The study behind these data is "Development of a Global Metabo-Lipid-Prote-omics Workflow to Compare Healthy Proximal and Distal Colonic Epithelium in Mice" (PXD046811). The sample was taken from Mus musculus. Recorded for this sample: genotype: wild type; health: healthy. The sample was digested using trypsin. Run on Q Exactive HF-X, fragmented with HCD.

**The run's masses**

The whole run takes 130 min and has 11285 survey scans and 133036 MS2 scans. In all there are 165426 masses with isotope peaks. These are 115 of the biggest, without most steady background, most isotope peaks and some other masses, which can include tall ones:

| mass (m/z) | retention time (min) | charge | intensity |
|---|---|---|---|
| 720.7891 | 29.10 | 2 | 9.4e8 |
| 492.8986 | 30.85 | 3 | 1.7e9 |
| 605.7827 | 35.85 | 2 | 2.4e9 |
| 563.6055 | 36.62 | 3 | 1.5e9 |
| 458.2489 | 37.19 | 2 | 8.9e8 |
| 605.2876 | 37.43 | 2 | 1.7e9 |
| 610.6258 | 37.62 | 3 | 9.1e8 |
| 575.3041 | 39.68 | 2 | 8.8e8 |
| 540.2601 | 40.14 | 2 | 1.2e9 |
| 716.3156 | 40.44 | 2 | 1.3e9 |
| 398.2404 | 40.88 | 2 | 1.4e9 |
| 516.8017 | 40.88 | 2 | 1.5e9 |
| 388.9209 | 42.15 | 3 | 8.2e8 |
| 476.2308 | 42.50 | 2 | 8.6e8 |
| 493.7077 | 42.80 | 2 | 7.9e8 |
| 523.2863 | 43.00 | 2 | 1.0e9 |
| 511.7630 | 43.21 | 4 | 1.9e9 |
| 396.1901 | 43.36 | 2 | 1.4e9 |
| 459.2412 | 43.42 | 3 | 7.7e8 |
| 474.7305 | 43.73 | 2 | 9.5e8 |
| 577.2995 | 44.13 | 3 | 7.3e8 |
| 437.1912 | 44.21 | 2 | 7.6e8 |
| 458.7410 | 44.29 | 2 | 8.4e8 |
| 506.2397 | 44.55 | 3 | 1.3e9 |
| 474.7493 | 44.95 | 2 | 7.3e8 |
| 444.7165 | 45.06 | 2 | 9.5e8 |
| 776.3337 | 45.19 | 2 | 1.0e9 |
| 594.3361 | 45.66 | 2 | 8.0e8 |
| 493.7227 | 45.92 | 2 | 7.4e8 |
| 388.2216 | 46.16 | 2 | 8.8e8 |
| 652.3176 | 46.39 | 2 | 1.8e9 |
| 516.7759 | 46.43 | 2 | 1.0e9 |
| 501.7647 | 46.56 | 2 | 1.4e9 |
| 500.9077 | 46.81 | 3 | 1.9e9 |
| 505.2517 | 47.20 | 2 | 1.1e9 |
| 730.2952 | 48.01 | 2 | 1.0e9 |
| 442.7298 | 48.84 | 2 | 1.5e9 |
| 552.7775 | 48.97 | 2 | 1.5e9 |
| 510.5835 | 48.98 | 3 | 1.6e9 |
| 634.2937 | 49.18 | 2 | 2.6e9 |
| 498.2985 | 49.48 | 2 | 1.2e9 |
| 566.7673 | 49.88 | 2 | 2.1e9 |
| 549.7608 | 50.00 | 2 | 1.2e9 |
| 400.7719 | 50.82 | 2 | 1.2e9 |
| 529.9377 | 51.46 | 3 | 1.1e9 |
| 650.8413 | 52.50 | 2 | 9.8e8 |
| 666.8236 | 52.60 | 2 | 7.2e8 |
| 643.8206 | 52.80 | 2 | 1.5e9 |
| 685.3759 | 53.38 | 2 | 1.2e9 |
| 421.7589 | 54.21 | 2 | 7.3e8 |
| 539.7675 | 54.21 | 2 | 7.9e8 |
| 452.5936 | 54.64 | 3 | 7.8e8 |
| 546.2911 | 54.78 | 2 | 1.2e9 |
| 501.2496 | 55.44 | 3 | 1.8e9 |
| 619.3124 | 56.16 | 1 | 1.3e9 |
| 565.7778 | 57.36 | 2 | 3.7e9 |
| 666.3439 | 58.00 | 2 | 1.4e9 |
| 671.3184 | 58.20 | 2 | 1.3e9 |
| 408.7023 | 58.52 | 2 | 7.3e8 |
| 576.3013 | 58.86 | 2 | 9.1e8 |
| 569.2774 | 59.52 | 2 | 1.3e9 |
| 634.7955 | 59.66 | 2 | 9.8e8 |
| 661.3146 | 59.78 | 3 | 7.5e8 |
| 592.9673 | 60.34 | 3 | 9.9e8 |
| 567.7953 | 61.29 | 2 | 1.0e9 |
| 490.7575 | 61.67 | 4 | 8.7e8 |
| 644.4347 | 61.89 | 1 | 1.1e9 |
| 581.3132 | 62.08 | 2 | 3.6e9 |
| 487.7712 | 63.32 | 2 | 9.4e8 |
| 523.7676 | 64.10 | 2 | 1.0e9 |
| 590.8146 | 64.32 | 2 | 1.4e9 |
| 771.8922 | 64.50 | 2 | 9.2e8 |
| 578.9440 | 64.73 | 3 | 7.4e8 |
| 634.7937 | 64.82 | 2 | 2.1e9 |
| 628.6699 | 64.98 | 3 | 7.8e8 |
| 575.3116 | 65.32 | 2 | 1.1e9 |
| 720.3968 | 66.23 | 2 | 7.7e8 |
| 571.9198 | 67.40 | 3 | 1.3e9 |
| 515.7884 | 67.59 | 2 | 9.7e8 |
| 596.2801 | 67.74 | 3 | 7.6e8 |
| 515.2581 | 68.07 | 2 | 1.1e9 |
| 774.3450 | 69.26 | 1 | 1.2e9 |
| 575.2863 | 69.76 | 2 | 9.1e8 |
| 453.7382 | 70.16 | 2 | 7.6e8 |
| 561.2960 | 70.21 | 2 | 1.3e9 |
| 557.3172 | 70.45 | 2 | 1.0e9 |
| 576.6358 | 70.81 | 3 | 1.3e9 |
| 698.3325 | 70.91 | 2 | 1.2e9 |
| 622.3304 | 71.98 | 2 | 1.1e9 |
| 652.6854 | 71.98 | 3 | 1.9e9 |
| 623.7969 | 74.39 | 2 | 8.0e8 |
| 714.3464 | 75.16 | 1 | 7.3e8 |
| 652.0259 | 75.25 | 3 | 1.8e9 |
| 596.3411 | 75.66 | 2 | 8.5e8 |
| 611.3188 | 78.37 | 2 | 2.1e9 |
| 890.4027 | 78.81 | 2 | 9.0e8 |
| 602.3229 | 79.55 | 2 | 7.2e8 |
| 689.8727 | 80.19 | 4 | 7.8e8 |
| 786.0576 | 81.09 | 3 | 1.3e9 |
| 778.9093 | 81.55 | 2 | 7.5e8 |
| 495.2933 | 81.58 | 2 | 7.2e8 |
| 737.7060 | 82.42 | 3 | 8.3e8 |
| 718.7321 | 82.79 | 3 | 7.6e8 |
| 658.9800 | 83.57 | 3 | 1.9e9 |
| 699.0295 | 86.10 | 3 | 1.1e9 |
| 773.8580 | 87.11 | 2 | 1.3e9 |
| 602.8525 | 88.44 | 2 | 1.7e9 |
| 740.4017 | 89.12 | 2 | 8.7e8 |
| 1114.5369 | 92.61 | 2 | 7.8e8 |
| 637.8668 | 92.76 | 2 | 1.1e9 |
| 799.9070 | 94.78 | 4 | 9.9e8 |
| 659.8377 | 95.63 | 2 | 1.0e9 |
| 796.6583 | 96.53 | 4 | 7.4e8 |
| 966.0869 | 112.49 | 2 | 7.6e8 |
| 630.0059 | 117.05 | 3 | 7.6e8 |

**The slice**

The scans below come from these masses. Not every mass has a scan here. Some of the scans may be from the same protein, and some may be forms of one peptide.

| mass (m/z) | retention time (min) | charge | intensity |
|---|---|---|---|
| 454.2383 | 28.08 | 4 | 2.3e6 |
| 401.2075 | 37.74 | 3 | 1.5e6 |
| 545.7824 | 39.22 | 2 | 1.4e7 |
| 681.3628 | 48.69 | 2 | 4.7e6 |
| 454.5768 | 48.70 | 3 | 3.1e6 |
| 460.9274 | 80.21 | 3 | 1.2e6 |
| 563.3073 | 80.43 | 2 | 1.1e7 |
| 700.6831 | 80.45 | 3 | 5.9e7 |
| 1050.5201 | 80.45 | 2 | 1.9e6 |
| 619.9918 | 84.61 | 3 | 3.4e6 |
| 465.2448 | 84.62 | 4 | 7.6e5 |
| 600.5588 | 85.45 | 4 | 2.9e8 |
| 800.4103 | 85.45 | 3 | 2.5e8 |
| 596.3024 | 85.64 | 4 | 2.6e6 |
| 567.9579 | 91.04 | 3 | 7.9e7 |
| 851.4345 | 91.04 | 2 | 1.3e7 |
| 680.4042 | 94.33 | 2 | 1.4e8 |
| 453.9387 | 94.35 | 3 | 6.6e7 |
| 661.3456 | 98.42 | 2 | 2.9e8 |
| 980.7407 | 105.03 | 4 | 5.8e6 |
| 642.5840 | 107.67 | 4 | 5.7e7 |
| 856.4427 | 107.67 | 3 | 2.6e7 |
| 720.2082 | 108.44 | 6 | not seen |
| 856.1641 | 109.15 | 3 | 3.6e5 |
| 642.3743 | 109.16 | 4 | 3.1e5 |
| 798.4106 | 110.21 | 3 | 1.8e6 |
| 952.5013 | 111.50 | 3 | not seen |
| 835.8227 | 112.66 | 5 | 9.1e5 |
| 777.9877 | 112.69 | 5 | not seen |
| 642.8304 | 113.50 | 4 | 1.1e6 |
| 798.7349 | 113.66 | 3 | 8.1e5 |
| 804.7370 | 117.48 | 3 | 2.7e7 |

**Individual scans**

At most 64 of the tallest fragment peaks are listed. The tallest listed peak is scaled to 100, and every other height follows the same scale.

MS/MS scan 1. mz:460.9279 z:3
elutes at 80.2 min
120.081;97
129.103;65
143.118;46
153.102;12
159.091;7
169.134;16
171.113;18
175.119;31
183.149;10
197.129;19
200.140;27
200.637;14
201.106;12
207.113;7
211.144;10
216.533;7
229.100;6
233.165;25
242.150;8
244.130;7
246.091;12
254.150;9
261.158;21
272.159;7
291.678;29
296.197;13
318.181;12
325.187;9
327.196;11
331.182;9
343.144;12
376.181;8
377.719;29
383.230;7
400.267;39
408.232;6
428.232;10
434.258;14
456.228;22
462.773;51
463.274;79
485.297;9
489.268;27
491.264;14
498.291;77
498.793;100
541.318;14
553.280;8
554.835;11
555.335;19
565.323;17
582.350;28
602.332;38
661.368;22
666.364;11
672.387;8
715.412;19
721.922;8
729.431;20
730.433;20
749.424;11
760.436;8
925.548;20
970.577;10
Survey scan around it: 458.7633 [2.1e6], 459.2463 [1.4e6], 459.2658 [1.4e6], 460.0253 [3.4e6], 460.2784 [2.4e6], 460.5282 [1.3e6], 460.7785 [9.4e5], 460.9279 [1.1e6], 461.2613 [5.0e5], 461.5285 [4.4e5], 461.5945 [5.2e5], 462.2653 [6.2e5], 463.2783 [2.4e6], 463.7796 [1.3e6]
Leading candidate: PMNIPLISDPKR
Posterior probability: 0.99
Protein: Peroxiredoxin-1 (Prdx1, P35700)
Labelled peaks: 463.274 [y8²⁺], 400.267 [y3], 602.332 [y5], 175.119 [y1], 456.228 [b4], 925.548 [y8], 715.412 [y6], 200.637 [y3²⁺], 343.144 [b3], 201.106 [a2], 666.364 [b6], 428.232 [a4], 325.187 [internal-NIP], 553.280 [b5], 229.100 [b2]

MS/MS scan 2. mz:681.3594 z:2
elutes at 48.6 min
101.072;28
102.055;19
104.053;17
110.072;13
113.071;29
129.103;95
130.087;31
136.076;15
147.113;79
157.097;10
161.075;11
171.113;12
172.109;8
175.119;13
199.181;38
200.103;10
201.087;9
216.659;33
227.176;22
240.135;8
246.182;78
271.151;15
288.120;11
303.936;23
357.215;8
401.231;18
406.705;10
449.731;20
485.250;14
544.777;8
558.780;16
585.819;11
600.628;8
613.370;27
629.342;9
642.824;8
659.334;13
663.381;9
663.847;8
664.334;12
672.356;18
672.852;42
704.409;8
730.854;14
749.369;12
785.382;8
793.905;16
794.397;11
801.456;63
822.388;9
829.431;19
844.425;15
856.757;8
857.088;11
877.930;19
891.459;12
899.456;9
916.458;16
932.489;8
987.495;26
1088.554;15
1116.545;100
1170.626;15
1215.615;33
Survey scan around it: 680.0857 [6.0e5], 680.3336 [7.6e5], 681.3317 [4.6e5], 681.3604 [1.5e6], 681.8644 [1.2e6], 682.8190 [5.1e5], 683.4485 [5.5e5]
Leading candidate: NRGPAYGLSAEVK
Posterior probability: 0.99
Protein: Calponin-1 (Cnn1, Q08091)
Labelled peaks: 1116.545 [b11], 129.103 [y1-H2O], 147.113 [y1], 246.182 [y2], 672.852 [precursor-NH3²⁺], 1215.615 [b12], 130.087 [y1-NH3], 987.495 [b10], 449.731 [b9-H2O²⁺], 102.055 [imm(E)], 829.431 [b8], 672.356 [precursor-H2O²⁺], 916.458 [b9], 558.780 [b11²⁺], 1088.554 [a11], 136.076 [imm(Y)], 271.151 [b2], 485.250 [b10-H2O²⁺], 659.334 [b6], 171.113 [internal-GL], 288.120 [internal-SAE], 406.705 [b8-NH3²⁺], 629.342 [y6-NH3], 201.087 [internal-AE], 357.215 [y3-H2O]

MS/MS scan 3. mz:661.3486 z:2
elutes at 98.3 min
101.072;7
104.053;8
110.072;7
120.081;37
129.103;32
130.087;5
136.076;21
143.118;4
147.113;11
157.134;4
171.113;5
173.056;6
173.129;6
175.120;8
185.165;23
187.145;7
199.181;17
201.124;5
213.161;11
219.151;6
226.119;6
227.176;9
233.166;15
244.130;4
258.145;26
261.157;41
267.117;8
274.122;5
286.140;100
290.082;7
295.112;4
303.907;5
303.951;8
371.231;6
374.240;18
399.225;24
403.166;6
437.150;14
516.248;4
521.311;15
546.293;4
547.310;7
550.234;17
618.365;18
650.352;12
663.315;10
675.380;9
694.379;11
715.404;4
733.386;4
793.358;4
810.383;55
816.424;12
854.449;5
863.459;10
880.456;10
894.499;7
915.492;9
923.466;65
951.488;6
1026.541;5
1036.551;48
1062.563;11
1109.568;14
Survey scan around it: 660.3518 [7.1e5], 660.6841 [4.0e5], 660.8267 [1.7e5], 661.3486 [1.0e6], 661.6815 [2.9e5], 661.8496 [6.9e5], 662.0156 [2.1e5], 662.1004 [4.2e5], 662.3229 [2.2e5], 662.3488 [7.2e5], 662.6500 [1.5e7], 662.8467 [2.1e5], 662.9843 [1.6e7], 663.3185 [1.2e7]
Leading candidate: DGIILC[Carbamidomethyl]EFINK
Posterior probability: 0.99
Protein: Calponin-1 (Cnn1, Q08091)
Labelled peaks: 286.140 [b3], 923.466 [y7], 810.383 [y6], 1036.551 [y8], 261.157 [y2], 120.081 [imm(F)], 129.103 [y1-H2O], 258.145 [a3], 399.225 [b4], 374.240 [y3], 199.181 [internal-II-CO], 550.234 [internal-LC[Carbamidomethyl]EF], 521.311 [y4], 437.150 [internal-C[Carbamidomethyl]EF], 650.352 [y5], 147.113 [y1], 227.176 [internal-II], 290.082 [internal-C[Carbamidomethyl]E], 403.166 [internal-LC[Carbamidomethyl]E], 173.056 [b2], 171.113 [internal-GI], 130.087 [y1-NH3], 274.122 [internal-LC[Carbamidomethyl]], 516.248 [internal-ILC[Carbamidomethyl]E], 793.358 [y6-NH3], 143.118 [internal-GI-CO], 244.130 [y2-NH3]
Likely interfering peptide: VLGTAFDPFLGGK/2 at m/z 661.36, with 213.161 [b2], 371.231 [b4], 618.365 [y6], 733.386 [y7], 880.456 [y8], 1109.568 [y11]

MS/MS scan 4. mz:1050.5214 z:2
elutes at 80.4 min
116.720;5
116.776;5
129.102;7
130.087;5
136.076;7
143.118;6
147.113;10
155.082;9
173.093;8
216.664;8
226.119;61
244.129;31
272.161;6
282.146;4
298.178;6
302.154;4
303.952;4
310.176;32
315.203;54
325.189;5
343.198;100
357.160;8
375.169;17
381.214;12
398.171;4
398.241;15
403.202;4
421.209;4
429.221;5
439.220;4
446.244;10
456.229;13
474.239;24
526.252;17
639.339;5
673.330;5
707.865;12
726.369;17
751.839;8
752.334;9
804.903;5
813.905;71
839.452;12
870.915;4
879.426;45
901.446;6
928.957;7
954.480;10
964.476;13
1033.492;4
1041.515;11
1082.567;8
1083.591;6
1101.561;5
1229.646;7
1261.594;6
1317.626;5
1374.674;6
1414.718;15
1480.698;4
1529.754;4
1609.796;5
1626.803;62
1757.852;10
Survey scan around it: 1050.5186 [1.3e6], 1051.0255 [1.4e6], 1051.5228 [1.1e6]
Leading candidate: ATAVMPDGQFKDISLSEYK
Posterior probability: 0.99
Protein: Peroxiredoxin-1 (Prdx1, P35700)
Labelled peaks: 343.198 [b4], 813.905 [y14²⁺], 1626.803 [y14], 226.119 [b3-H2O], 315.203 [a4], 879.426 [y15²⁺], 310.176 [y2], 244.129 [b3], 474.239 [b5], 526.252 [y4], 726.369 [y6], 1414.718 [y12], 964.476 [y17²⁺], 456.229 [b5-H2O], 839.452 [y7], 707.865 [y12²⁺], 1041.515 [precursor-H2O²⁺], 954.480 [y8], 1757.852 [y15], 446.244 [a5], 147.113 [y1], 155.082 [b2-H2O], 173.093 [b2], 1082.567 [y9], 928.957 [y16²⁺], 129.102 [y1-H2O], 136.076 [imm(Y)], 1229.646 [y10], 272.161 [internal-TAV], 1374.674 [b13], 1261.594 [b12], 325.189 [b4-H2O], 130.087 [y1-NH3], 804.903 [y14-H2O²⁺], 639.339 [y5], 673.330 [internal-PDGQFK], 403.202 [internal-TAVM], 439.220 [y3], 398.171 [internal-PDGQ], 302.154 [internal-AVM], 1529.754 [y13], 421.209 [y3-H2O], 870.915 [y15-NH3²⁺]

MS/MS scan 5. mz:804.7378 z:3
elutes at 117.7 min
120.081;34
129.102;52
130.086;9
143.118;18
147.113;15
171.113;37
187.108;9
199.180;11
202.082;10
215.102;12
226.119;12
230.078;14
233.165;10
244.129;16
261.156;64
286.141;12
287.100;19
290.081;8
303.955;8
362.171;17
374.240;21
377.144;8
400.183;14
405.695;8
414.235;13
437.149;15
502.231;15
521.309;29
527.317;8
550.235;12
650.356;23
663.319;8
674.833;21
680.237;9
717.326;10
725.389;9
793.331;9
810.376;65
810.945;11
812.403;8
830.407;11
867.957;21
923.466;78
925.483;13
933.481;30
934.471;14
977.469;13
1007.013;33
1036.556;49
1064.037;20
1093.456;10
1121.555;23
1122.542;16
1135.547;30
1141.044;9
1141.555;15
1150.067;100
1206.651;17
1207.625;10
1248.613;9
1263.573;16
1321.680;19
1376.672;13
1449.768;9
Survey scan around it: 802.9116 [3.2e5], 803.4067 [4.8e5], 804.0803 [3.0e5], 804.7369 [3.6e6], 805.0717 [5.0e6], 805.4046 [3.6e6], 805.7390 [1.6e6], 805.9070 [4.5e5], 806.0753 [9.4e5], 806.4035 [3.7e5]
Compared with scan 3, this peptide measures about 1090.51 Da heavier. Shared peaks include scan 3's y1, y2, y3, y4, y5, y6, y7 and y8. Moved by the same mass: scan 3's b2 to 1263.573 (b12 here), b3 to 1376.672 (b13 here).
Leading candidate: IGN[Deamidated]NFMDGLKDGIILC[Carbamidomethyl]EFINK
Posterior probability: 0.95
Protein: Calponin-1 (Cnn1, Q08091)
Labelled peaks: 1150.067 [y20²⁺], 923.466 [y7], 810.376 [y6], 261.156 [y2], 129.102 [y1-H2O], 1036.556 [y8], 171.113 [b2], 120.081 [imm(F)], 1007.013 [y17²⁺], 933.481 [y16²⁺], 521.309 [y4], 650.356 [y5], 1121.555 [y19²⁺], 374.240 [y3], 867.957 [y15²⁺], 1064.037 [y18²⁺], 287.100 [internal-GN[Deamidated]N], 1321.680 [y11], 143.118 [a2], 1206.651 [y10], 244.129 [y2-NH3], 1263.573 [b12], 1141.555 [y20-NH3²⁺], 147.113 [y1], 437.149 [internal-C[Carbamidomethyl]EF], 230.078 [internal-N[Deamidated]N], 400.183 [b4], 1376.672 [b13], 414.235 [internal-DGLK], 550.235 [internal-LC[Carbamidomethyl]EF], 286.141 [b3], 202.082 [internal-N[Deamidated]N-CO], 1141.044 [y20-H2O²⁺], 725.389 [y12²⁺], 1449.768 [y12], 793.331 [b7], 130.086 [y1-NH3], 290.081 [internal-C[Carbamidomethyl]E], 377.144 [internal-N[Deamidated]NF], 405.695 [y6²⁺]

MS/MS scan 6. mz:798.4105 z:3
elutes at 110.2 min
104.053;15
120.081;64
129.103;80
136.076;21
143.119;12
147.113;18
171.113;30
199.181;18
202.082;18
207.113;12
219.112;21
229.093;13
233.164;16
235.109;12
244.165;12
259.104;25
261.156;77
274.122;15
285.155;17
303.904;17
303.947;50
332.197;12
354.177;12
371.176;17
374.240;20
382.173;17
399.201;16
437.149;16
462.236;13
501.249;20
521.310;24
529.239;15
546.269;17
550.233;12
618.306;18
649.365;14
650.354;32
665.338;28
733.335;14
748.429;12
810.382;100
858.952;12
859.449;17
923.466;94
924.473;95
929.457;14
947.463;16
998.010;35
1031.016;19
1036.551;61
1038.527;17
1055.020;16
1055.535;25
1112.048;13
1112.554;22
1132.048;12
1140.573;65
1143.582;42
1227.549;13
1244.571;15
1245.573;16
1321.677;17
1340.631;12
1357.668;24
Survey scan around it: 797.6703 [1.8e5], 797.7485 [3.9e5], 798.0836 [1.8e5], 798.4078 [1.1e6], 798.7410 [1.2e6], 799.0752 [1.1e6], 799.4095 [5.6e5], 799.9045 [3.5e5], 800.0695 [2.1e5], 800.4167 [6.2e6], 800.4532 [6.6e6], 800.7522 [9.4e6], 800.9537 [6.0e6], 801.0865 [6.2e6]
Compared with scan 5, this peptide measures about 18.98 Da lighter. Recurring here: that scan's y2, y3, y4, y5, y6, y7, y8 and y11. Shifted by that mass, divided by the ion's charge: that scan's b12 to 1244.571, b13 to 1357.668, y19²⁺ to 1112.048, y20²⁺ to 1140.573.
Leading candidate: IGNNFMD[Dehydrated]GLKDGIILC[Carbamidomethyl]EFINK
Posterior probability: 0.80
Could also be: IGNNFMDGLKD[Dehydrated]GIILC[Carbamidomethyl]EFINK, probability 0.05
Localization is not certain.
Protein: Calponin-1 (Cnn1, Q08091)
Labelled peaks under the best match: 810.382 [y6], 924.473 [y16²⁺], 923.466 [y7], 129.103 [y1-H2O], 261.156 [y2], 1140.573 [y20²⁺], 120.081 [imm(F)], 1036.551 [y8], 998.010 [y17²⁺], 650.354 [y5], 171.113 [b2], 521.310 [y4], 1357.668 [b13], 1112.554 [y19²⁺+i], 374.240 [y3], 147.113 [y1], 1321.677 [y11], 285.155 [b3], 859.449 [y15²⁺+i], 382.173 [b4-NH3], 546.269 [b5], 1055.020 [y18²⁺], 1245.573 [b12+i], 437.149 [internal-C[Carbamidomethyl]EF], 399.201 [b4], 529.239 [b5-NH3], 104.053 [imm(M)], 274.122 [internal-LC[Carbamidomethyl]], 1244.571 [b12], 1112.048 [y19²⁺], 1227.549 [b12-NH3], 229.093 [internal-NN], 462.236 [y7²⁺], 143.119 [a2], 1340.631 [b13-NH3], 1132.048 [y20-NH3²⁺], 550.233 [internal-LC[Carbamidomethyl]EF], 858.952 [y15²⁺]

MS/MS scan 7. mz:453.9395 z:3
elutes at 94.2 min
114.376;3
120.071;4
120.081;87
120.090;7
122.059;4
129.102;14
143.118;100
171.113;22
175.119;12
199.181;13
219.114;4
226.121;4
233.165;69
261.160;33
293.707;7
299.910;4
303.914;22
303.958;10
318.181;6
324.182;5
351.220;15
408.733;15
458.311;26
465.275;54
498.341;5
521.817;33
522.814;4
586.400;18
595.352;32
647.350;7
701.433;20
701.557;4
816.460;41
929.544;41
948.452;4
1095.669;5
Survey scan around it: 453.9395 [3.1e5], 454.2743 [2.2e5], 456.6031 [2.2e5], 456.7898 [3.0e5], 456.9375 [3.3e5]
Leading candidate: GLFIIDDKGILR
Posterior probability: 0.99
Protein: Peroxiredoxin-1 (Prdx1, P35700)
Labelled peaks: 143.118 [a2], 120.081 [imm(F)], 233.165 [internal-LF-CO], 465.275 [y8²⁺], 816.460 [y7], 929.544 [y8], 521.817 [y9²⁺], 261.160 [internal-LF], 595.352 [y10²⁺], 458.311 [y4], 171.113 [b2], 701.433 [y6], 586.400 [y5], 351.220 [y6²⁺], 408.733 [y7²⁺], 175.119 [y1], 293.707 [y5²⁺], 318.181 [b3]

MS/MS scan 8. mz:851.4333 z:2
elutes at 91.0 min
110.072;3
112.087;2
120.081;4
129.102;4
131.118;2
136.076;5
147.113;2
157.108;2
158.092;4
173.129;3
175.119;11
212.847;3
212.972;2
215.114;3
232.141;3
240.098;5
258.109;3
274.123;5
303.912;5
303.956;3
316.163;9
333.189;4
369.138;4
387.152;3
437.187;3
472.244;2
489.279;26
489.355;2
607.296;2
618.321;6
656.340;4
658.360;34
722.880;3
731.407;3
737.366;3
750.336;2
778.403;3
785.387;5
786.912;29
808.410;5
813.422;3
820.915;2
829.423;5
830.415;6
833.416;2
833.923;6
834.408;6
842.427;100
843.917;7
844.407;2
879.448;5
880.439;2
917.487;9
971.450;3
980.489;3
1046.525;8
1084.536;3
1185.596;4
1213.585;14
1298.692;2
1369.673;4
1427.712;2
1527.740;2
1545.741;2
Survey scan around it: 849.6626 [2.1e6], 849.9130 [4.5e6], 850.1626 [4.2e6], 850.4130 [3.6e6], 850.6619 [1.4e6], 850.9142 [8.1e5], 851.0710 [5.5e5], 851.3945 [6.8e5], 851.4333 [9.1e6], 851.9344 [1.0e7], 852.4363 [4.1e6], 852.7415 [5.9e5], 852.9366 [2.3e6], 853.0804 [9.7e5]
Leading candidate: EQELREWIEGVTGR
Posterior probability: 0.99
Protein: Calponin-1 (Cnn1, Q08091)
Labelled peaks: 842.427 [precursor-H2O²⁺], 658.360 [y11²⁺], 786.912 [y13²⁺], 489.279 [y5], 1213.585 [b9], 175.119 [y1], 917.487 [y8], 316.163 [y3-NH3], 1046.525 [y9], 618.321 [y6], 785.387 [b6], 240.098 [b2-H2O], 369.138 [b3-H2O], 333.189 [y3], 1185.596 [y10-NH3], 1369.673 [b11], 656.340 [b5], 158.092 [y1-NH3], 1084.536 [b8], 778.403 [y13-NH3²⁺], 731.407 [y7], 387.152 [b3], 258.109 [b2], 722.880 [y12²⁺], 232.141 [y2], 215.114 [y2-NH3], 1298.692 [y11-NH3], 1527.740 [b13], 607.296 [b9²⁺], 157.108 [y1-H2O], 112.087 [imm(R-NH3)]

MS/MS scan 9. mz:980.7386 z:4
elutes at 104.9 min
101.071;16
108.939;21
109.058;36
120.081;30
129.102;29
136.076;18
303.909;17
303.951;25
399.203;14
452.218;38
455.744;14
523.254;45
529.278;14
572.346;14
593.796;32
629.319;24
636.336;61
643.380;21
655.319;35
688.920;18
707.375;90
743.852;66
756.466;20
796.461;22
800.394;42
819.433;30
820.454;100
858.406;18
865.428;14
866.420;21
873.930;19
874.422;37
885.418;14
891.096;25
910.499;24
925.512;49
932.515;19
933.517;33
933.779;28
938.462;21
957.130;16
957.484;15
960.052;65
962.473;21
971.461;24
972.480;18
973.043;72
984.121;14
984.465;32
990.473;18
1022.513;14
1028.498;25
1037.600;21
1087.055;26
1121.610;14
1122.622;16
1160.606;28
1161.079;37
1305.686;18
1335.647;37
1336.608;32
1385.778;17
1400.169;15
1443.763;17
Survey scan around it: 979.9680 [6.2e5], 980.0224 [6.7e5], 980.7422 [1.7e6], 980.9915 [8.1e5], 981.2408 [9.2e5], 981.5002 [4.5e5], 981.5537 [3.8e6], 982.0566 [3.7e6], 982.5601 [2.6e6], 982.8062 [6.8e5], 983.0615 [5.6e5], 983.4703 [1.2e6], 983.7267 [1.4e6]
Leading candidate: YGVKPHDIFEANDLFENTNHTQVQSTLLALASM[Oxidation]AK picked at isotope +1
Posterior probability: 0.45
Could also be: YGVKPHDIFEANDLFENTN[Deamidated]HTQVQSTLLALASM[Oxidation]AK, probability 0.20; YGVKPHDIFEANDLFEN[Deamidated]TNHTQVQSTLLALASM[Oxidation]AK, probability 0.10; YGVKPHDIFEANDLFENTNHTQVQ[Deamidated]STLLALASM[Oxidation]AK, probability 0.05
Protein: Calponin-1 (Cnn1, Q08091)
Labelled peaks under the best match: 820.454 [y8], 707.375 [y7], 743.852 [b13²⁺], 636.336 [y6], 523.254 [y5], 800.394 [b14²⁺], 452.218 [y4], 1335.647 [b23²⁺], 593.796 [b10²⁺], 120.081 [imm(F)], 129.102 [y1-H2O], 1160.606 [y21²⁺], 1087.055 [y20²⁺], 629.319 [b11²⁺], 962.473 [b25³⁺], 938.462 [b16²⁺], 643.380 [y7-CH4SO], 756.466 [y8-CH4SO], 873.930 [b15²⁺], 136.076 [imm(Y)], 1122.622 [y11+i], 101.071 [imm(Q)], 529.278 [b9²⁺], 455.744 [b8²⁺], 1022.513 [y19²⁺], 399.203 [b7²⁺], 1121.610 [y11], 865.428 [b15-NH3²⁺]

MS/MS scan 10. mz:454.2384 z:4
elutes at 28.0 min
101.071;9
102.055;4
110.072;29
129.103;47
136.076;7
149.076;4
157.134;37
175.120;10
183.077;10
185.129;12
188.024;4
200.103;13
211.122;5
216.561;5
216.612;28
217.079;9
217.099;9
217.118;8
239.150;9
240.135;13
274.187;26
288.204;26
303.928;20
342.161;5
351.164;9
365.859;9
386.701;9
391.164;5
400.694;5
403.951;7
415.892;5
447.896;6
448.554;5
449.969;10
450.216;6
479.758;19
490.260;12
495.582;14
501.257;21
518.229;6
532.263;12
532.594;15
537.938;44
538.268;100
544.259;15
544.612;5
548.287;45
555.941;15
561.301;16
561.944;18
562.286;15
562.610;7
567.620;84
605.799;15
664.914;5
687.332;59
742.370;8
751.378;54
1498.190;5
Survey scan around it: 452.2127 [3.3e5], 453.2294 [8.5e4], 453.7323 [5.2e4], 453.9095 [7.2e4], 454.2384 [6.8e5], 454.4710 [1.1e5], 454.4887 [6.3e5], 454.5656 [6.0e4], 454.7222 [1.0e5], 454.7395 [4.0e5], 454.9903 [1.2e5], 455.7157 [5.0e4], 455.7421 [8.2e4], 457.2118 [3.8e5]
Leading candidate: LAQKYDHQREQELR
Posterior probability: 0.99
Protein: Calponin-1 (Cnn1, Q08091)
Labelled peaks: 567.620 [y13³⁺], 687.332 [y10²⁺], 751.378 [y11²⁺], 548.287 [y8²⁺], 157.134 [a2], 110.072 [imm(H)], 288.204 [y2], 501.257 [y11³⁺], 479.758 [y7²⁺], 605.799 [y9²⁺], 562.286 [b9-NH3²⁺], 200.103 [internal-AQ], 185.129 [b2], 175.120 [y1], 101.071 [imm(Q)], 365.859 [y8³⁺], 742.370 [y11-H2O²⁺], 136.076 [imm(Y)], 102.055 [imm(E)]

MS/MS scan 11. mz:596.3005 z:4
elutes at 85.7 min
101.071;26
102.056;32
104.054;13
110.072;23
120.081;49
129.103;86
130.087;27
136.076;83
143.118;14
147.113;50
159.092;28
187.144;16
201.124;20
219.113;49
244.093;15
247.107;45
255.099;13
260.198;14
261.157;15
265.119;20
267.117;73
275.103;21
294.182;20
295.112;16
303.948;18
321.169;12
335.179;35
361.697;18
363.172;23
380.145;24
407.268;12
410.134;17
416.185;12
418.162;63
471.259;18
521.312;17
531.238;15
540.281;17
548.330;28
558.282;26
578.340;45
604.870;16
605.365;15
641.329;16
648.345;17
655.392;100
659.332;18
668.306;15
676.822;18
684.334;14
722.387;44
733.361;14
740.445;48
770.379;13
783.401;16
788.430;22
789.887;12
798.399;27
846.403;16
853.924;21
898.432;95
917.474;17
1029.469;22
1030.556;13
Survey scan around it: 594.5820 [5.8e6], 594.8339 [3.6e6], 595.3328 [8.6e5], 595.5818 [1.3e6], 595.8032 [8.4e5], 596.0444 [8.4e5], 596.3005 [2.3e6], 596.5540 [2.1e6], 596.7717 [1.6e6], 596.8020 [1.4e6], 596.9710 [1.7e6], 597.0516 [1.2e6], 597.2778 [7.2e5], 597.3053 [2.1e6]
Leading candidate: KVNESTQNWHQLEN[Ammonia-loss]IGNFIK
Posterior probability: 0.75
Protein: Calponin-1 (Cnn1, Q08091), if the peptide is right
Labelled peaks: 129.103 [y1-H2O], 147.113 [y1], 120.081 [imm(F)], 578.340 [y5], 102.056 [imm(E)], 159.092 [imm(W)], 130.087 [y1-NH3], 798.399 [y13²⁺], 101.071 [imm(Q)], 558.282 [b5], 110.072 [imm(H)], 788.430 [y7], 853.924 [y14-NH3²⁺], 659.332 [b6], 676.822 [b11²⁺], 471.259 [b4], 648.345 [y11²⁺], 917.474 [y8], 540.281 [b5-H2O], 521.312 [y4], 846.403 [b14²⁺], 641.329 [b6-H2O], 261.157 [y4²⁺], 668.306 [b11-NH3²⁺], 260.198 [y2], 733.361 [b12²⁺], 770.379 [b7-NH3], 1030.556 [y9], 407.268 [y3], 789.887 [y13-NH3²⁺], 321.169 [b6-H2O²⁺]

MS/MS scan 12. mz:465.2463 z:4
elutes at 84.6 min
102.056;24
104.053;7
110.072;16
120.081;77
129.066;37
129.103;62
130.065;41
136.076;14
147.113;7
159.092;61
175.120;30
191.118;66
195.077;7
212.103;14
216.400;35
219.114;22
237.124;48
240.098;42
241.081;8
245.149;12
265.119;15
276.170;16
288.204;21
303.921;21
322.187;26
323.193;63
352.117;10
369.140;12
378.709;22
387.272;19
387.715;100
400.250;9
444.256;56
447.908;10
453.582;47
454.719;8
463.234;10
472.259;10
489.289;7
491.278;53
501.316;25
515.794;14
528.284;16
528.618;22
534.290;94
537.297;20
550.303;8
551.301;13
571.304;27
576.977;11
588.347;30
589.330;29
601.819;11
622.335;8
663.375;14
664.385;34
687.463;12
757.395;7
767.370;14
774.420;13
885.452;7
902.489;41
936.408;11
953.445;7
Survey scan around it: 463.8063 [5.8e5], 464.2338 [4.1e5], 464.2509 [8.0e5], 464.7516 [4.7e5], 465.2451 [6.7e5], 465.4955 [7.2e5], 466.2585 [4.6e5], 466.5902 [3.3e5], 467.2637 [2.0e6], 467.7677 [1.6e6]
Compared with scan 8, the neutral mass is about 156.10 Da heavier. Recurring here: scan 8's y1. Shifted by that mass: that scan's y3 to 489.289 (y4 here), y6 to 774.420 (y7 here).
Leading candidate: EQELREWIEGVTGRR
Posterior probability: 0.99
Protein: Calponin-1 (Cnn1, Q08091)
Labelled peaks: 387.715 [y7²⁺], 534.290 [y13³⁺], 323.193 [y6²⁺], 159.092 [imm(W)], 444.256 [y8²⁺], 491.278 [y12³⁺], 453.582 [y11³⁺], 240.098 [b2-H2O], 175.120 [y1], 102.056 [a1], 378.709 [y7-H2O²⁺], 537.297 [y9²⁺], 767.370 [b6-H2O], 774.420 [y7], 369.140 [b3-H2O], 245.149 [y4²⁺], 601.819 [y10²⁺], 576.977 [y14³⁺], 472.259 [y4-NH3], 241.081 [b2-NH3], 489.289 [y4], 757.395 [y7-NH3], 953.445 [b7-H2O]

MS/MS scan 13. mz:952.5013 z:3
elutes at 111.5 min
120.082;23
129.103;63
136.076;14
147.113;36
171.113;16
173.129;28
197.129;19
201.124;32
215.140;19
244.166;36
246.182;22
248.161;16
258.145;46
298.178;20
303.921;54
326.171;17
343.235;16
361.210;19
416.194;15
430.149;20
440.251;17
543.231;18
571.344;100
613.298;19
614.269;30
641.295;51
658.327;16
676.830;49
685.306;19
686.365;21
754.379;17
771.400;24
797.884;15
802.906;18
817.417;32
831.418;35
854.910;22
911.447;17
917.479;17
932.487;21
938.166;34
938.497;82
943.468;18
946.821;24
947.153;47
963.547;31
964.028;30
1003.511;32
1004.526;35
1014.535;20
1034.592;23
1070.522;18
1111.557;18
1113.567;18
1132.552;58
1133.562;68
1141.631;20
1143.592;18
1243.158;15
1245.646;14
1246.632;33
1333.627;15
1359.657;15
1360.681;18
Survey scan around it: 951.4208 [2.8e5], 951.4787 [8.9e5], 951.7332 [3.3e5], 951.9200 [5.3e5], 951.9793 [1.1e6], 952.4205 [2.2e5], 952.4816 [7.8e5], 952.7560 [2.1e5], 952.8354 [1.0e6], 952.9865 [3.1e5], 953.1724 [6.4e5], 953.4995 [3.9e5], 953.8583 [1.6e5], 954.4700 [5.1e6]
Leading candidate: KVNESTQNWHQLENIGNFIK[Carbamyl]AITK
Posterior probability: 0.20
Could also be: KVNESTQNWHQLENIGNFIKAITK[Carbamyl], probability 0.05
Localization is not certain.
Protein: Calponin-1 (Cnn1, Q08091), if the peptide is right
Labelled peaks under the best match: 129.103 [y1-H2O], 676.830 [b11²⁺], 947.153 [precursor-NH3³⁺+i], 147.113 [y1], 946.821 [precursor-NH3³⁺], 120.082 [imm(F)], 1034.592 [y9], 854.910 [b14²⁺], 1070.522 [b18²⁺], 911.447 [b15²⁺], 343.235 [y3-H2O], 248.161 [y2], 797.884 [b13²⁺]

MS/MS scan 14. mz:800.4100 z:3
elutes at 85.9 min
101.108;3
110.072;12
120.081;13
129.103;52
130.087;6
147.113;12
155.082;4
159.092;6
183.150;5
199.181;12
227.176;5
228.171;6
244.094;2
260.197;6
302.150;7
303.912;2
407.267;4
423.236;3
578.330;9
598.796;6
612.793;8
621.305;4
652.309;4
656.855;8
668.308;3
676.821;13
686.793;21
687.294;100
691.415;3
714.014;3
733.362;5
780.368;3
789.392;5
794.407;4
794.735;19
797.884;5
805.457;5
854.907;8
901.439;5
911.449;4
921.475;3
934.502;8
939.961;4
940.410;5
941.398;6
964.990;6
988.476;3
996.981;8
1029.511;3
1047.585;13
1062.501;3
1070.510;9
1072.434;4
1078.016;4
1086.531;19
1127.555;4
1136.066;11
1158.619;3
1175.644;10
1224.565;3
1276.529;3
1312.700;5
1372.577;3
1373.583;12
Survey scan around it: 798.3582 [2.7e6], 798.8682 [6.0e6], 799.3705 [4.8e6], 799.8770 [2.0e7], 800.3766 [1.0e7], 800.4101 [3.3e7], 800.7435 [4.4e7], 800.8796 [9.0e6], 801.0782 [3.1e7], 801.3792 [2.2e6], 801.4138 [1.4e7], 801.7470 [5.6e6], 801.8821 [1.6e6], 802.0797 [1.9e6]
Leading candidate: KVNESTQNWHQLENIGNFIK
Posterior probability: 0.99
Protein: Calponin-1 (Cnn1, Q08091)
Labelled peaks: 129.103 [y1-H2O], 1086.531 [y18²⁺], 794.735 [precursor-NH3³⁺], 1047.585 [y9], 120.081 [imm(F)], 676.821 [b11²⁺], 110.072 [imm(H)], 147.113 [y1], 1136.066 [y19²⁺], 1175.644 [y10], 1070.510 [b18²⁺], 578.330 [y5], 656.855 [y11²⁺], 612.793 [b10²⁺], 934.502 [y8], 996.981 [b17²⁺], 854.907 [b14²⁺], 260.197 [y2], 964.990 [y16²⁺], 159.092 [imm(W)], 228.171 [b2], 130.087 [y1-NH3], 805.457 [y7], 1312.700 [y11], 797.884 [b13²⁺], 901.439 [b8], 733.362 [b12²⁺], 1078.016 [y18-NH3²⁺], 939.961 [b16²⁺], 794.407 [precursor-H2O³⁺], 407.267 [y3], 1127.555 [y19-NH3²⁺], 911.449 [b15²⁺], 921.475 [y15²⁺], 1158.619 [y10-NH3], 101.108 [a1], 668.308 [b11-NH3²⁺], 988.476 [b17-NH3²⁺], 1029.511 [y17²⁺], 691.415 [y6], 244.094 [internal-NE]
Likely interfering peptide: IIPGFMC[Carbamidomethyl]QGGDFTR/2 at m/z 799.88, with 227.176 [b2], 423.236 [y3], 652.309 [y6], 780.368 [y7], 1372.577 [y12]

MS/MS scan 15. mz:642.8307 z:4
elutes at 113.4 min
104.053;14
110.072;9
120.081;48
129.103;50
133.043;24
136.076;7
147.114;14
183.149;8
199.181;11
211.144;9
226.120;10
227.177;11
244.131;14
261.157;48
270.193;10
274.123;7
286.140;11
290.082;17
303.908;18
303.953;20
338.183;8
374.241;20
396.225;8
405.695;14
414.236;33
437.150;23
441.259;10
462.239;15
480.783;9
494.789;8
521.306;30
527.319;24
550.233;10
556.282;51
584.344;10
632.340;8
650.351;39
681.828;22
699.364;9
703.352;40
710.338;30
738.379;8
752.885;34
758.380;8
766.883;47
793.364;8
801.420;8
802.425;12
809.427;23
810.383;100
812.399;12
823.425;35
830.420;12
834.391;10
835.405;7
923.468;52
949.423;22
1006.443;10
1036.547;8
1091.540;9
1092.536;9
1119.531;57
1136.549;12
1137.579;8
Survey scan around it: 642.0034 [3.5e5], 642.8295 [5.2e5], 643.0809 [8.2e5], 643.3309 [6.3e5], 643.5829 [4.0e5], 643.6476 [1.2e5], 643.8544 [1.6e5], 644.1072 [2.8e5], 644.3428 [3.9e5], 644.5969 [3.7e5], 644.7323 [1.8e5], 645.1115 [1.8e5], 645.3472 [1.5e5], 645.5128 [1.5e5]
Compared with scan 5, the neutral mass is about 156.10 Da heavier. Recurring here: scan 5's y2, y3, y4, y5, y6, y6²⁺, y7 and y8. Moved by the same mass: scan 5's b4 to 556.282 (b5 here), b7 to 949.423 (b8 here).
Leading candidate: RIGNN[Deamidated]FMDGLKDGIILC[Carbamidomethyl]EFINK
Posterior probability: 0.90
Could also be: RIGN[Deamidated]NFMDGLKDGIILC[Carbamidomethyl]EFINK, probability 0.05
Localization is not certain.
Protein: Calponin-1 (Cnn1, Q08091)
Labelled peaks under the best match: 810.383 [y6], 1119.531 [b10], 923.468 [y7], 556.282 [b5], 129.103 [y1-H2O], 120.081 [imm(F)], 261.157 [y2], 766.883 [b14²⁺], 703.352 [b6], 650.351 [y5], 823.425 [b15²⁺], 414.236 [internal-DGLK], 521.306 [y4], 710.338 [b13²⁺], 133.043 [imm(C(cam))], 437.150 [internal-C[Carbamidomethyl]EF], 681.828 [b12²⁺], 949.423 [b8], 374.241 [y3], 290.082 [internal-C[Carbamidomethyl]E], 462.239 [y7²⁺], 405.695 [y6²⁺], 147.114 [y1], 104.053 [imm(M)], 244.131 [y2-NH3], 199.181 [internal-II-CO], 286.140 [internal-DGL], 227.177 [internal-II], 550.233 [internal-LC[Carbamidomethyl]EF], 441.259 [b4], 834.391 [b7], 270.193 [b2], 1006.443 [b9], 1092.536 [a10+i], 1091.540 [a10], 1036.547 [y8], 632.340 [y5-H2O], 793.364 [y6-NH3], 274.123 [internal-LC[Carbamidomethyl]]

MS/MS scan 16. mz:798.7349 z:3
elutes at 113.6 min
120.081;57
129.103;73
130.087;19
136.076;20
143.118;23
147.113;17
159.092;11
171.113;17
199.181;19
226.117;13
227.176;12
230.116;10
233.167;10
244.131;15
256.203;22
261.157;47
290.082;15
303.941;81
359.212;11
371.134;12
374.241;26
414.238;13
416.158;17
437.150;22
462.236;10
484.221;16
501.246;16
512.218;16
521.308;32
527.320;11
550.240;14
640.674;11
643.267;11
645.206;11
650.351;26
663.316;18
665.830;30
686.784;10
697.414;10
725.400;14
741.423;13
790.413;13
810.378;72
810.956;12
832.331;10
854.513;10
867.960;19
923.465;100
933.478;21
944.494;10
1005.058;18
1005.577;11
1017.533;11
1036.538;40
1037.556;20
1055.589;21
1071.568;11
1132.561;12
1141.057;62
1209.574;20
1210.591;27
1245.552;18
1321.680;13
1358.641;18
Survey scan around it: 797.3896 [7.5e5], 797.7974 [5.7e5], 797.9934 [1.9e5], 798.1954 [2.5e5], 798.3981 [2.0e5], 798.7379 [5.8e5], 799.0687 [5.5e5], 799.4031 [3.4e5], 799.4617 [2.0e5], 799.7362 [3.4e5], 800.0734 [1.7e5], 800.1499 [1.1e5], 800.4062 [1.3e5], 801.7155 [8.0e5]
Leading candidate: IGN[Ammonia-loss]NFMDGLKDGIILC[Carbamidomethyl]EFINK
Posterior probability: 0.35
Could also be: IGNN[Ammonia-loss]FMDGLKDGIILC[Carbamidomethyl]EFINK, probability 0.35
Localization is not certain.
Protein: Calponin-1 (Cnn1, Q08091), if the peptide is right
Labelled peaks under the best match: 923.465 [y7], 129.103 [y1-H2O], 810.378 [y6], 1141.057 [y20²⁺], 120.081 [imm(F)], 261.157 [y2], 1036.538 [y8], 521.308 [y4], 374.241 [y3], 650.351 [y5], 143.118 [a2], 437.150 [internal-C[Carbamidomethyl]EF], 933.478 [y16²⁺], 199.181 [internal-II-CO], 867.960 [y15²⁺], 130.087 [y1-NH3], 1358.641 [b13], 1245.552 [b12], 147.113 [y1], 171.113 [b2], 416.158 [internal-GN[Ammonia-loss]NF], 512.218 [b5-NH3], 244.131 [y2-NH3], 290.082 [internal-C[Carbamidomethyl]E], 725.400 [y12²⁺], 414.238 [internal-DGLK], 1321.680 [y11], 227.176 [internal-II], 832.331 [b8], 462.236 [y7²⁺]

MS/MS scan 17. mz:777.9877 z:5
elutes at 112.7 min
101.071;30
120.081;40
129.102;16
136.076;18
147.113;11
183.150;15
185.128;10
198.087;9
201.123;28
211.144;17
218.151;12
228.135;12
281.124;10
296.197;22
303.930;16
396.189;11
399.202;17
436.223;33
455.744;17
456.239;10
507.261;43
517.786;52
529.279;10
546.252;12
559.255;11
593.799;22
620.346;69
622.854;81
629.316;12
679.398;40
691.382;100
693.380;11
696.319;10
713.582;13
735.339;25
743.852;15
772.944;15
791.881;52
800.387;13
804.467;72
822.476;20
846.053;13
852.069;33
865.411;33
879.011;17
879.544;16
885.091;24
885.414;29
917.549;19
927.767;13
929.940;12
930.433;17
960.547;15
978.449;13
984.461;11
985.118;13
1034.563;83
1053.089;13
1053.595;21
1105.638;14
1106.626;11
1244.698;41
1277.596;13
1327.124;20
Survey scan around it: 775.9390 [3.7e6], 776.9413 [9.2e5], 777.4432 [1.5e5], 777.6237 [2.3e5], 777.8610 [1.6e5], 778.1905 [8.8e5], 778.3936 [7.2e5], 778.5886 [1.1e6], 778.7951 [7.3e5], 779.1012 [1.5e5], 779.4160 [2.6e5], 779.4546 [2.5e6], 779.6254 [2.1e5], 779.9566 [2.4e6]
Leading candidate: not identified

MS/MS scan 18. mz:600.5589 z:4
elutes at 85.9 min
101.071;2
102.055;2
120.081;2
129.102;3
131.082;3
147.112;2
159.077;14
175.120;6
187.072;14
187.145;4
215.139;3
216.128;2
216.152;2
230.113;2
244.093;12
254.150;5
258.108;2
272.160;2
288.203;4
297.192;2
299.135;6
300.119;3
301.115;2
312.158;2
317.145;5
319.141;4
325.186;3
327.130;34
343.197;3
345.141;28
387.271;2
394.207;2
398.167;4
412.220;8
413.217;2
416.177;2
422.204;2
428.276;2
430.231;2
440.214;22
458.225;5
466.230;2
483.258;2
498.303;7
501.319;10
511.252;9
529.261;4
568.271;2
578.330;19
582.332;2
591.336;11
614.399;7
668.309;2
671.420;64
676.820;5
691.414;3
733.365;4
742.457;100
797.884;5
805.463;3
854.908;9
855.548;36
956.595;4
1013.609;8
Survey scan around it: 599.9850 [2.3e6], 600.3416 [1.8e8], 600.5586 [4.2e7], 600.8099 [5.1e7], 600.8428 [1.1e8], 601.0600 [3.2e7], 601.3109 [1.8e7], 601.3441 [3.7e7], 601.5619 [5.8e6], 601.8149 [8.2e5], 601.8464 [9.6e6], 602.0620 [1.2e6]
The same neutral mass as scan 14, at another charge and at about the same time. The peaks in common include scan 14's b11²⁺, b12²⁺, b13²⁺, b14²⁺, y1, y5, y6 and y7.
Leading candidate: KVNESTQNWHQLENIGNFIK
Posterior probability: 0.90
Protein: Calponin-1 (Cnn1, Q08091)
Labelled peaks: 578.330 [y5], 854.908 [b14²⁺], 797.884 [b13²⁺], 676.820 [b11²⁺], 733.365 [b12²⁺], 805.463 [y7], 325.186 [b3-NH3], 129.102 [y1-H2O], 691.414 [y6], 102.055 [imm(E)], 147.112 [y1], 668.309 [b11-NH3²⁺], 394.207 [b7²⁺], 101.071 [imm(Q)], 120.081 [imm(F)]

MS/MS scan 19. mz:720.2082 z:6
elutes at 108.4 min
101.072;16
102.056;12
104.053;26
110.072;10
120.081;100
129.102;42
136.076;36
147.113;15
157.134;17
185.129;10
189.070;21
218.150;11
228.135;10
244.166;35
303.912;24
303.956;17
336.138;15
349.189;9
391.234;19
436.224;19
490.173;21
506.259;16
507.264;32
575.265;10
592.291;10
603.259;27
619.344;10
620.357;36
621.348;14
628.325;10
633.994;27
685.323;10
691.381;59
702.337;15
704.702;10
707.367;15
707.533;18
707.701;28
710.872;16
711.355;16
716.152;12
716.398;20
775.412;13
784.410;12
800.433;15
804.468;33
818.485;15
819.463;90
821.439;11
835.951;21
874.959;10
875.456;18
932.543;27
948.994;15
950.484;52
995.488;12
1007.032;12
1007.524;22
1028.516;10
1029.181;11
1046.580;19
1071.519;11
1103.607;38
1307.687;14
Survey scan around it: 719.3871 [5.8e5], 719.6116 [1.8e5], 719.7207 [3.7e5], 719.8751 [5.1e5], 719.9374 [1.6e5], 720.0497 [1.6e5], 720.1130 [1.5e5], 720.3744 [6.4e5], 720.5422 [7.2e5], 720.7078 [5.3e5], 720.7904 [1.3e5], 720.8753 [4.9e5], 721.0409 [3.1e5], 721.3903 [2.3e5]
Leading candidate: AITKYGVKPHDIFEANDLFENTNHTQVQSTLLALASMAK
Posterior probability: 0.90
Protein: Calponin-1 (Cnn1, Q08091)
Labelled peaks: 120.081 [imm(F)], 691.381 [y7], 950.484 [b17²⁺], 129.102 [y1-H2O], 136.076 [imm(Y)], 804.468 [y8], 507.264 [y5], 633.994 [b17³⁺], 104.053 [imm(M)], 835.951 [b15²⁺], 716.398 [b7-NH3], 436.224 [y4], 157.134 [a2], 101.072 [imm(Q)], 147.113 [y1], 948.994 [y18-NH3²⁺], 800.433 [b14²⁺], 995.488 [b26³⁺], 102.056 [imm(E)], 1007.032 [b18²⁺], 218.150 [y2], 110.072 [imm(H)], 228.135 [internal-QV], 1028.516 [b27³⁺], 185.129 [b2], 349.189 [y3]
Likely interfering peptide: MGFGNLVTLDFPK/2 at m/z 719.87, with 189.070 [b2], 244.166 [y2], 336.138 [b3], 391.234 [y3], 506.259 [y4], 619.344 [y5], 819.463 [y7], 932.543 [y8], 1103.607 [y10]

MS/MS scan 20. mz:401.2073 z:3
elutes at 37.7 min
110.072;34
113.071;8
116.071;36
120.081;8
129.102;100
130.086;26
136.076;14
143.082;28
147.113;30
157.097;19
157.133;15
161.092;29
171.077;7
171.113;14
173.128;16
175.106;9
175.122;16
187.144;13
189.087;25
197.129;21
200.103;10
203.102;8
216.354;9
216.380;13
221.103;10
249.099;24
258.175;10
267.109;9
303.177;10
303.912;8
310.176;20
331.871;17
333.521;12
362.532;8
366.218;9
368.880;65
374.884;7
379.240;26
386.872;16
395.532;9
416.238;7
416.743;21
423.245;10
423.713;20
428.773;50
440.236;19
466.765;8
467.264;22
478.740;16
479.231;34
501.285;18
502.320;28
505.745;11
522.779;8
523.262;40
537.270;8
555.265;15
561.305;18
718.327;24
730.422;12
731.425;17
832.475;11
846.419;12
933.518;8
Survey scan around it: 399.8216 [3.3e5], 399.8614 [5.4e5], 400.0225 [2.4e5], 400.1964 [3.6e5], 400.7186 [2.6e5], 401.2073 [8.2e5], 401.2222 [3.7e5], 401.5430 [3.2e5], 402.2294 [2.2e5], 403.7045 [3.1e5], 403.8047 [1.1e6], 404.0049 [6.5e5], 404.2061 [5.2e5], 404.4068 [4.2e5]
Leading candidate: [Carbamyl]-LAQKYDHQR
Posterior probability: 0.85
Protein: Calponin-1 (Cnn1, Q08091)
Labelled peaks: 129.102 [a1], 523.262 [y8²⁺], 110.072 [imm(H)], 479.231 [y7-NH3²⁺], 718.327 [y5], 467.264 [b4-NH3], 423.713 [y6²⁺], 440.236 [y3], 157.097 [b1], 478.740 [y7-H2O²⁺], 555.265 [y4], 136.076 [imm(Y)], 846.419 [y6], 303.177 [y2], 395.532 [precursor-NH3³⁺]

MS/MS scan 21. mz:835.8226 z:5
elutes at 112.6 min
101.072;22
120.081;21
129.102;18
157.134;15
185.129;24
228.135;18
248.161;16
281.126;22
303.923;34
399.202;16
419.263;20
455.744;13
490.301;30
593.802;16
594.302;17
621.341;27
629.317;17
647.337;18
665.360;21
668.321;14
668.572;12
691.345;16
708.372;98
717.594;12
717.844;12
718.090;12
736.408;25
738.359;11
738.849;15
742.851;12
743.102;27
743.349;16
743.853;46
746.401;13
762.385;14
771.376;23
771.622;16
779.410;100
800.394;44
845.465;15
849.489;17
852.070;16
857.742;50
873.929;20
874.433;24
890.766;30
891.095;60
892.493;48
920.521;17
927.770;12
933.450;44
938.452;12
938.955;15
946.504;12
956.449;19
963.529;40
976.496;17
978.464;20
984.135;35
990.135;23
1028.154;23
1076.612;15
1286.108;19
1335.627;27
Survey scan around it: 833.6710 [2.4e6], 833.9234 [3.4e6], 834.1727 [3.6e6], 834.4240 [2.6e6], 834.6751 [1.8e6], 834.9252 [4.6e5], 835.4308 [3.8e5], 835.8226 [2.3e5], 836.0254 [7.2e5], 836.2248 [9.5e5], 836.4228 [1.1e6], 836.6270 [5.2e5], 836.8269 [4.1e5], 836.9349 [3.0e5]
Leading candidate: YGVKPHDIFEANDLFENTNHTQVQSTLLALASMAK[Carbamyl]TK
Posterior probability: 0.85
Protein: Calponin-1 (Cnn1, Q08091)
Labelled peaks: 779.410 [y7], 708.372 [y6], 891.095 [b23³⁺+i], 857.742 [b22³⁺], 892.493 [y8], 743.853 [b13²⁺], 800.394 [b14²⁺], 933.450 [b24³⁺], 963.529 [y9], 890.766 [b23³⁺], 490.301 [y4], 1335.627 [b23²⁺], 621.341 [y5], 185.129 [internal-LA], 874.433 [b15²⁺+i], 101.072 [imm(Q)], 120.081 [imm(F)], 419.263 [y3], 873.929 [b15²⁺], 1286.108 [b22²⁺], 228.135 [internal-QV], 129.102 [y1-H2O], 594.302 [b10²⁺+i], 629.317 [b11²⁺], 248.161 [y2], 593.802 [b10²⁺], 399.202 [b7²⁺], 691.345 [y6-NH3], 938.955 [b16²⁺+i], 157.134 [internal-LA-CO], 1076.612 [y10], 762.385 [y7-NH3], 455.744 [b8²⁺], 946.504 [y9-NH3], 938.452 [b16²⁺]

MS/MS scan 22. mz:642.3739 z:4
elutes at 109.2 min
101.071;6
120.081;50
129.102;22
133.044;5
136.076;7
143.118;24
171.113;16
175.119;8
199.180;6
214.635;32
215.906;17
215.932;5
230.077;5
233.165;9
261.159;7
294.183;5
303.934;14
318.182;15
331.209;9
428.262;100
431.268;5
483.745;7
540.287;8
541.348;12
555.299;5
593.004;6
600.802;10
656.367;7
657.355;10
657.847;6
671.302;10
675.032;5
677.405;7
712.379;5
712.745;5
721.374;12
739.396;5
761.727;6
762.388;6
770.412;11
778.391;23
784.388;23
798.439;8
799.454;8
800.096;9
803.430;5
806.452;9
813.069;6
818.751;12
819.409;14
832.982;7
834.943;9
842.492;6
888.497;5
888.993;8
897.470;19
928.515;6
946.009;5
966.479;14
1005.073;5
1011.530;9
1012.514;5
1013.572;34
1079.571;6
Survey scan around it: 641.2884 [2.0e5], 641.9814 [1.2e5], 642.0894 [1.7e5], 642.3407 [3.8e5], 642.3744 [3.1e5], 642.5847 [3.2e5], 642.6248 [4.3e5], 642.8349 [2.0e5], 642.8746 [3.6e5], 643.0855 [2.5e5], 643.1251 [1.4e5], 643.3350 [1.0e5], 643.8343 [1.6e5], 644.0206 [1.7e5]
Compared with scan 7, the neutral mass is about 1206.67 Da heavier. Recurring here: scan 7's b2, b3 and y1.
Leading candidate: GLFIIDDKGILRQITINDLPVGR
Posterior probability: 0.99
Protein: Peroxiredoxin-1 (Prdx1, P35700)
Labelled peaks: 428.262 [y4], 120.081 [imm(F)], 1013.572 [b18²⁺], 214.635 [y4²⁺], 143.118 [a2], 171.113 [b2], 318.182 [b3], 541.348 [y5], 770.412 [y7], 233.165 [internal-LF-CO], 331.209 [y3], 799.454 [y21³⁺], 175.119 [y1], 261.159 [internal-LF], 656.367 [y6], 101.071 [imm(Q)], 842.492 [b15²⁺], 230.077 [internal-ND], 431.268 [b4], 712.745 [y19³⁺]

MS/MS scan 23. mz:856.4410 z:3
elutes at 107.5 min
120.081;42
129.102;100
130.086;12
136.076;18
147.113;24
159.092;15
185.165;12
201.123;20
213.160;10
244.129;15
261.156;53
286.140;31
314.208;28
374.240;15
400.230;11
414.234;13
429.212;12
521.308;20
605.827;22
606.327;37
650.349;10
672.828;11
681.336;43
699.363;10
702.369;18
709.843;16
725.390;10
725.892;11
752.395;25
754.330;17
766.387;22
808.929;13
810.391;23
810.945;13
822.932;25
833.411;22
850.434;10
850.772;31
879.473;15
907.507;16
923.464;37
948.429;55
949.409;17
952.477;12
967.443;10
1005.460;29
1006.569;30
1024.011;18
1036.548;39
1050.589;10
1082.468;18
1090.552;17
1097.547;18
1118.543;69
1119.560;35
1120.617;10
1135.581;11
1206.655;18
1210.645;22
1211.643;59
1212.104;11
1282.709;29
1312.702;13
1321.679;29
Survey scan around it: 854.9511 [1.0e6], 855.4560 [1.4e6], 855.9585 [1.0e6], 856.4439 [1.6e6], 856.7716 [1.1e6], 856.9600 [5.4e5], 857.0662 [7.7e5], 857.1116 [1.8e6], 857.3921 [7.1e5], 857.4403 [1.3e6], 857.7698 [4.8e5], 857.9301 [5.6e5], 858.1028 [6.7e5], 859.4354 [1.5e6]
Relative to scan 15, the neutral mass is about 0.99 Da lighter. The peaks in common include that scan's y1, y2, y3, y4, y5, y6, y7 and y8. Moved by the same mass: that scan's b6 to 702.369, b7 to 833.411, b8 to 948.429, b9 to 1005.460, b10 to 1118.543.
Leading candidate: RIGNNFMDGLKDGIILC[Carbamidomethyl]EFINK
Posterior probability: 0.99
Protein: Calponin-1 (Cnn1, Q08091)
Labelled peaks: 129.102 [y1-H2O], 1118.543 [b10], 948.429 [b8], 261.156 [y2], 681.336 [b12²⁺], 120.081 [imm(F)], 1036.548 [y8], 923.464 [y7], 286.140 [internal-DGL], 850.772 [precursor-NH3³⁺], 1005.460 [b9], 1321.679 [y11], 822.932 [b15²⁺], 147.113 [y1], 810.391 [y6], 833.411 [b7], 766.387 [b14²⁺], 521.308 [y4], 1206.655 [y10], 1097.547 [b19²⁺], 1024.011 [b18²⁺], 702.369 [b6], 1090.552 [a10], 709.843 [b13²⁺], 879.473 [b16²⁺], 374.240 [y3], 244.129 [y2-NH3], 414.234 [internal-DGLK], 130.086 [y1-NH3], 725.892 [y12²⁺+i], 672.828 [b12-NH3²⁺], 725.390 [y12²⁺], 850.434 [precursor-H2O³⁺], 650.349 [y5]

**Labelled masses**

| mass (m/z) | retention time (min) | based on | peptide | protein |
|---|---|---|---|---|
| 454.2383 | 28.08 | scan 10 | LAQKYDHQREQELR | Cnn1 |
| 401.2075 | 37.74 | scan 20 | [Carbamyl]-LAQKYDHQR | Cnn1 |
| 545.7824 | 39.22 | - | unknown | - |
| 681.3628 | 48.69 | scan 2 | NRGPAYGLSAEVK | Cnn1 |
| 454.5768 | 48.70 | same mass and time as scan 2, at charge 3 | NRGPAYGLSAEVK | Cnn1 |
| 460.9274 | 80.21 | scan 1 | PMNIPLISDPKR | Prdx1 |
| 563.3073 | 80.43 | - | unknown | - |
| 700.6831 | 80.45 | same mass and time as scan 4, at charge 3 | ATAVMPDGQFKDISLSEYK | Prdx1 |
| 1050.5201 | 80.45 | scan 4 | ATAVMPDGQFKDISLSEYK | Prdx1 |
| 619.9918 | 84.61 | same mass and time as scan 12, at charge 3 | EQELREWIEGVTGRR | Cnn1 |
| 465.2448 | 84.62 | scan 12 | EQELREWIEGVTGRR | Cnn1 |
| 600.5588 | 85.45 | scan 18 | KVNESTQNWHQLENIGNFIK | Cnn1 |
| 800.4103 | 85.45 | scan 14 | KVNESTQNWHQLENIGNFIK | Cnn1 |
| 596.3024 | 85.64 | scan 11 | KVNESTQNWHQLEN[Ammonia-loss]IGNFIK (uncertain) | Cnn1, if the peptide is right |
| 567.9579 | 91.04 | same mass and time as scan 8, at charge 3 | EQELREWIEGVTGR | Cnn1 |
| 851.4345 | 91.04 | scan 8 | EQELREWIEGVTGR | Cnn1 |
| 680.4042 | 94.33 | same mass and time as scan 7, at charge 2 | GLFIIDDKGILR | Prdx1 |
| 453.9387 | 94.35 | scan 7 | GLFIIDDKGILR | Prdx1 |
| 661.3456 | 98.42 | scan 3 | DGIILC[Carbamidomethyl]EFINK | Cnn1 |
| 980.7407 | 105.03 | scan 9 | YGVKPHDIFEANDLFENTNHTQVQSTLLALASM[Oxidation]AK picked at isotope +1 (modification uncertain) | Cnn1 |
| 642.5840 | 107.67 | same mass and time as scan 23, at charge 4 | RIGNNFMDGLKDGIILC[Carbamidomethyl]EFINK | Cnn1 |
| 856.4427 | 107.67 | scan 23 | RIGNNFMDGLKDGIILC[Carbamidomethyl]EFINK | Cnn1 |
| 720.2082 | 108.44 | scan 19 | AITKYGVKPHDIFEANDLFENTNHTQVQSTLLALASMAK | Cnn1 |
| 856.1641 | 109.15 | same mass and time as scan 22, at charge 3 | GLFIIDDKGILRQITINDLPVGR | Prdx1 |
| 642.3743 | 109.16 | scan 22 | GLFIIDDKGILRQITINDLPVGR | Prdx1 |
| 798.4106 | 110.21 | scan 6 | IGNNFMD[Dehydrated]GLKDGIILC[Carbamidomethyl]EFINK (site uncertain) | Cnn1 |
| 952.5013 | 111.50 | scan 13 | KVNESTQNWHQLENIGNFIK[Carbamyl]AITK (only a guess) | Cnn1, if the peptide is right |
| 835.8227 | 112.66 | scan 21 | YGVKPHDIFEANDLFENTNHTQVQSTLLALASMAK[Carbamyl]TK | Cnn1 |
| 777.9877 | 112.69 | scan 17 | unknown | - |
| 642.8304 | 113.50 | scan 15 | RIGNN[Deamidated]FMDGLKDGIILC[Carbamidomethyl]EFINK (site uncertain) | Cnn1 |
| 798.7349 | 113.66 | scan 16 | IGN[Ammonia-loss]NFMDGLKDGIILC[Carbamidomethyl]EFINK (only a guess) | Cnn1, if the peptide is right |
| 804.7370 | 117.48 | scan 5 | IGN[Deamidated]NFMDGLKDGIILC[Carbamidomethyl]EFINK | Cnn1 |

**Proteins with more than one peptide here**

- Scans 1, 4, 7 and 22: 4 peptides of Peroxiredoxin-1 (Prdx1, P35700). These scans cover residues 17-35, 99-110 and 129-151 of its 199 residues.
- Scans 2, 3, 5, 6, 8, 9, 10, 12, 14, 15, 18, 19, 20, 21 and 23: 12 peptides of Calponin-1 (Cnn1, Q08091). These scans cover residues 7-19, 22-66 and 74-134 of its 297 residues. Scans 11, 13 and 16 may belong here too.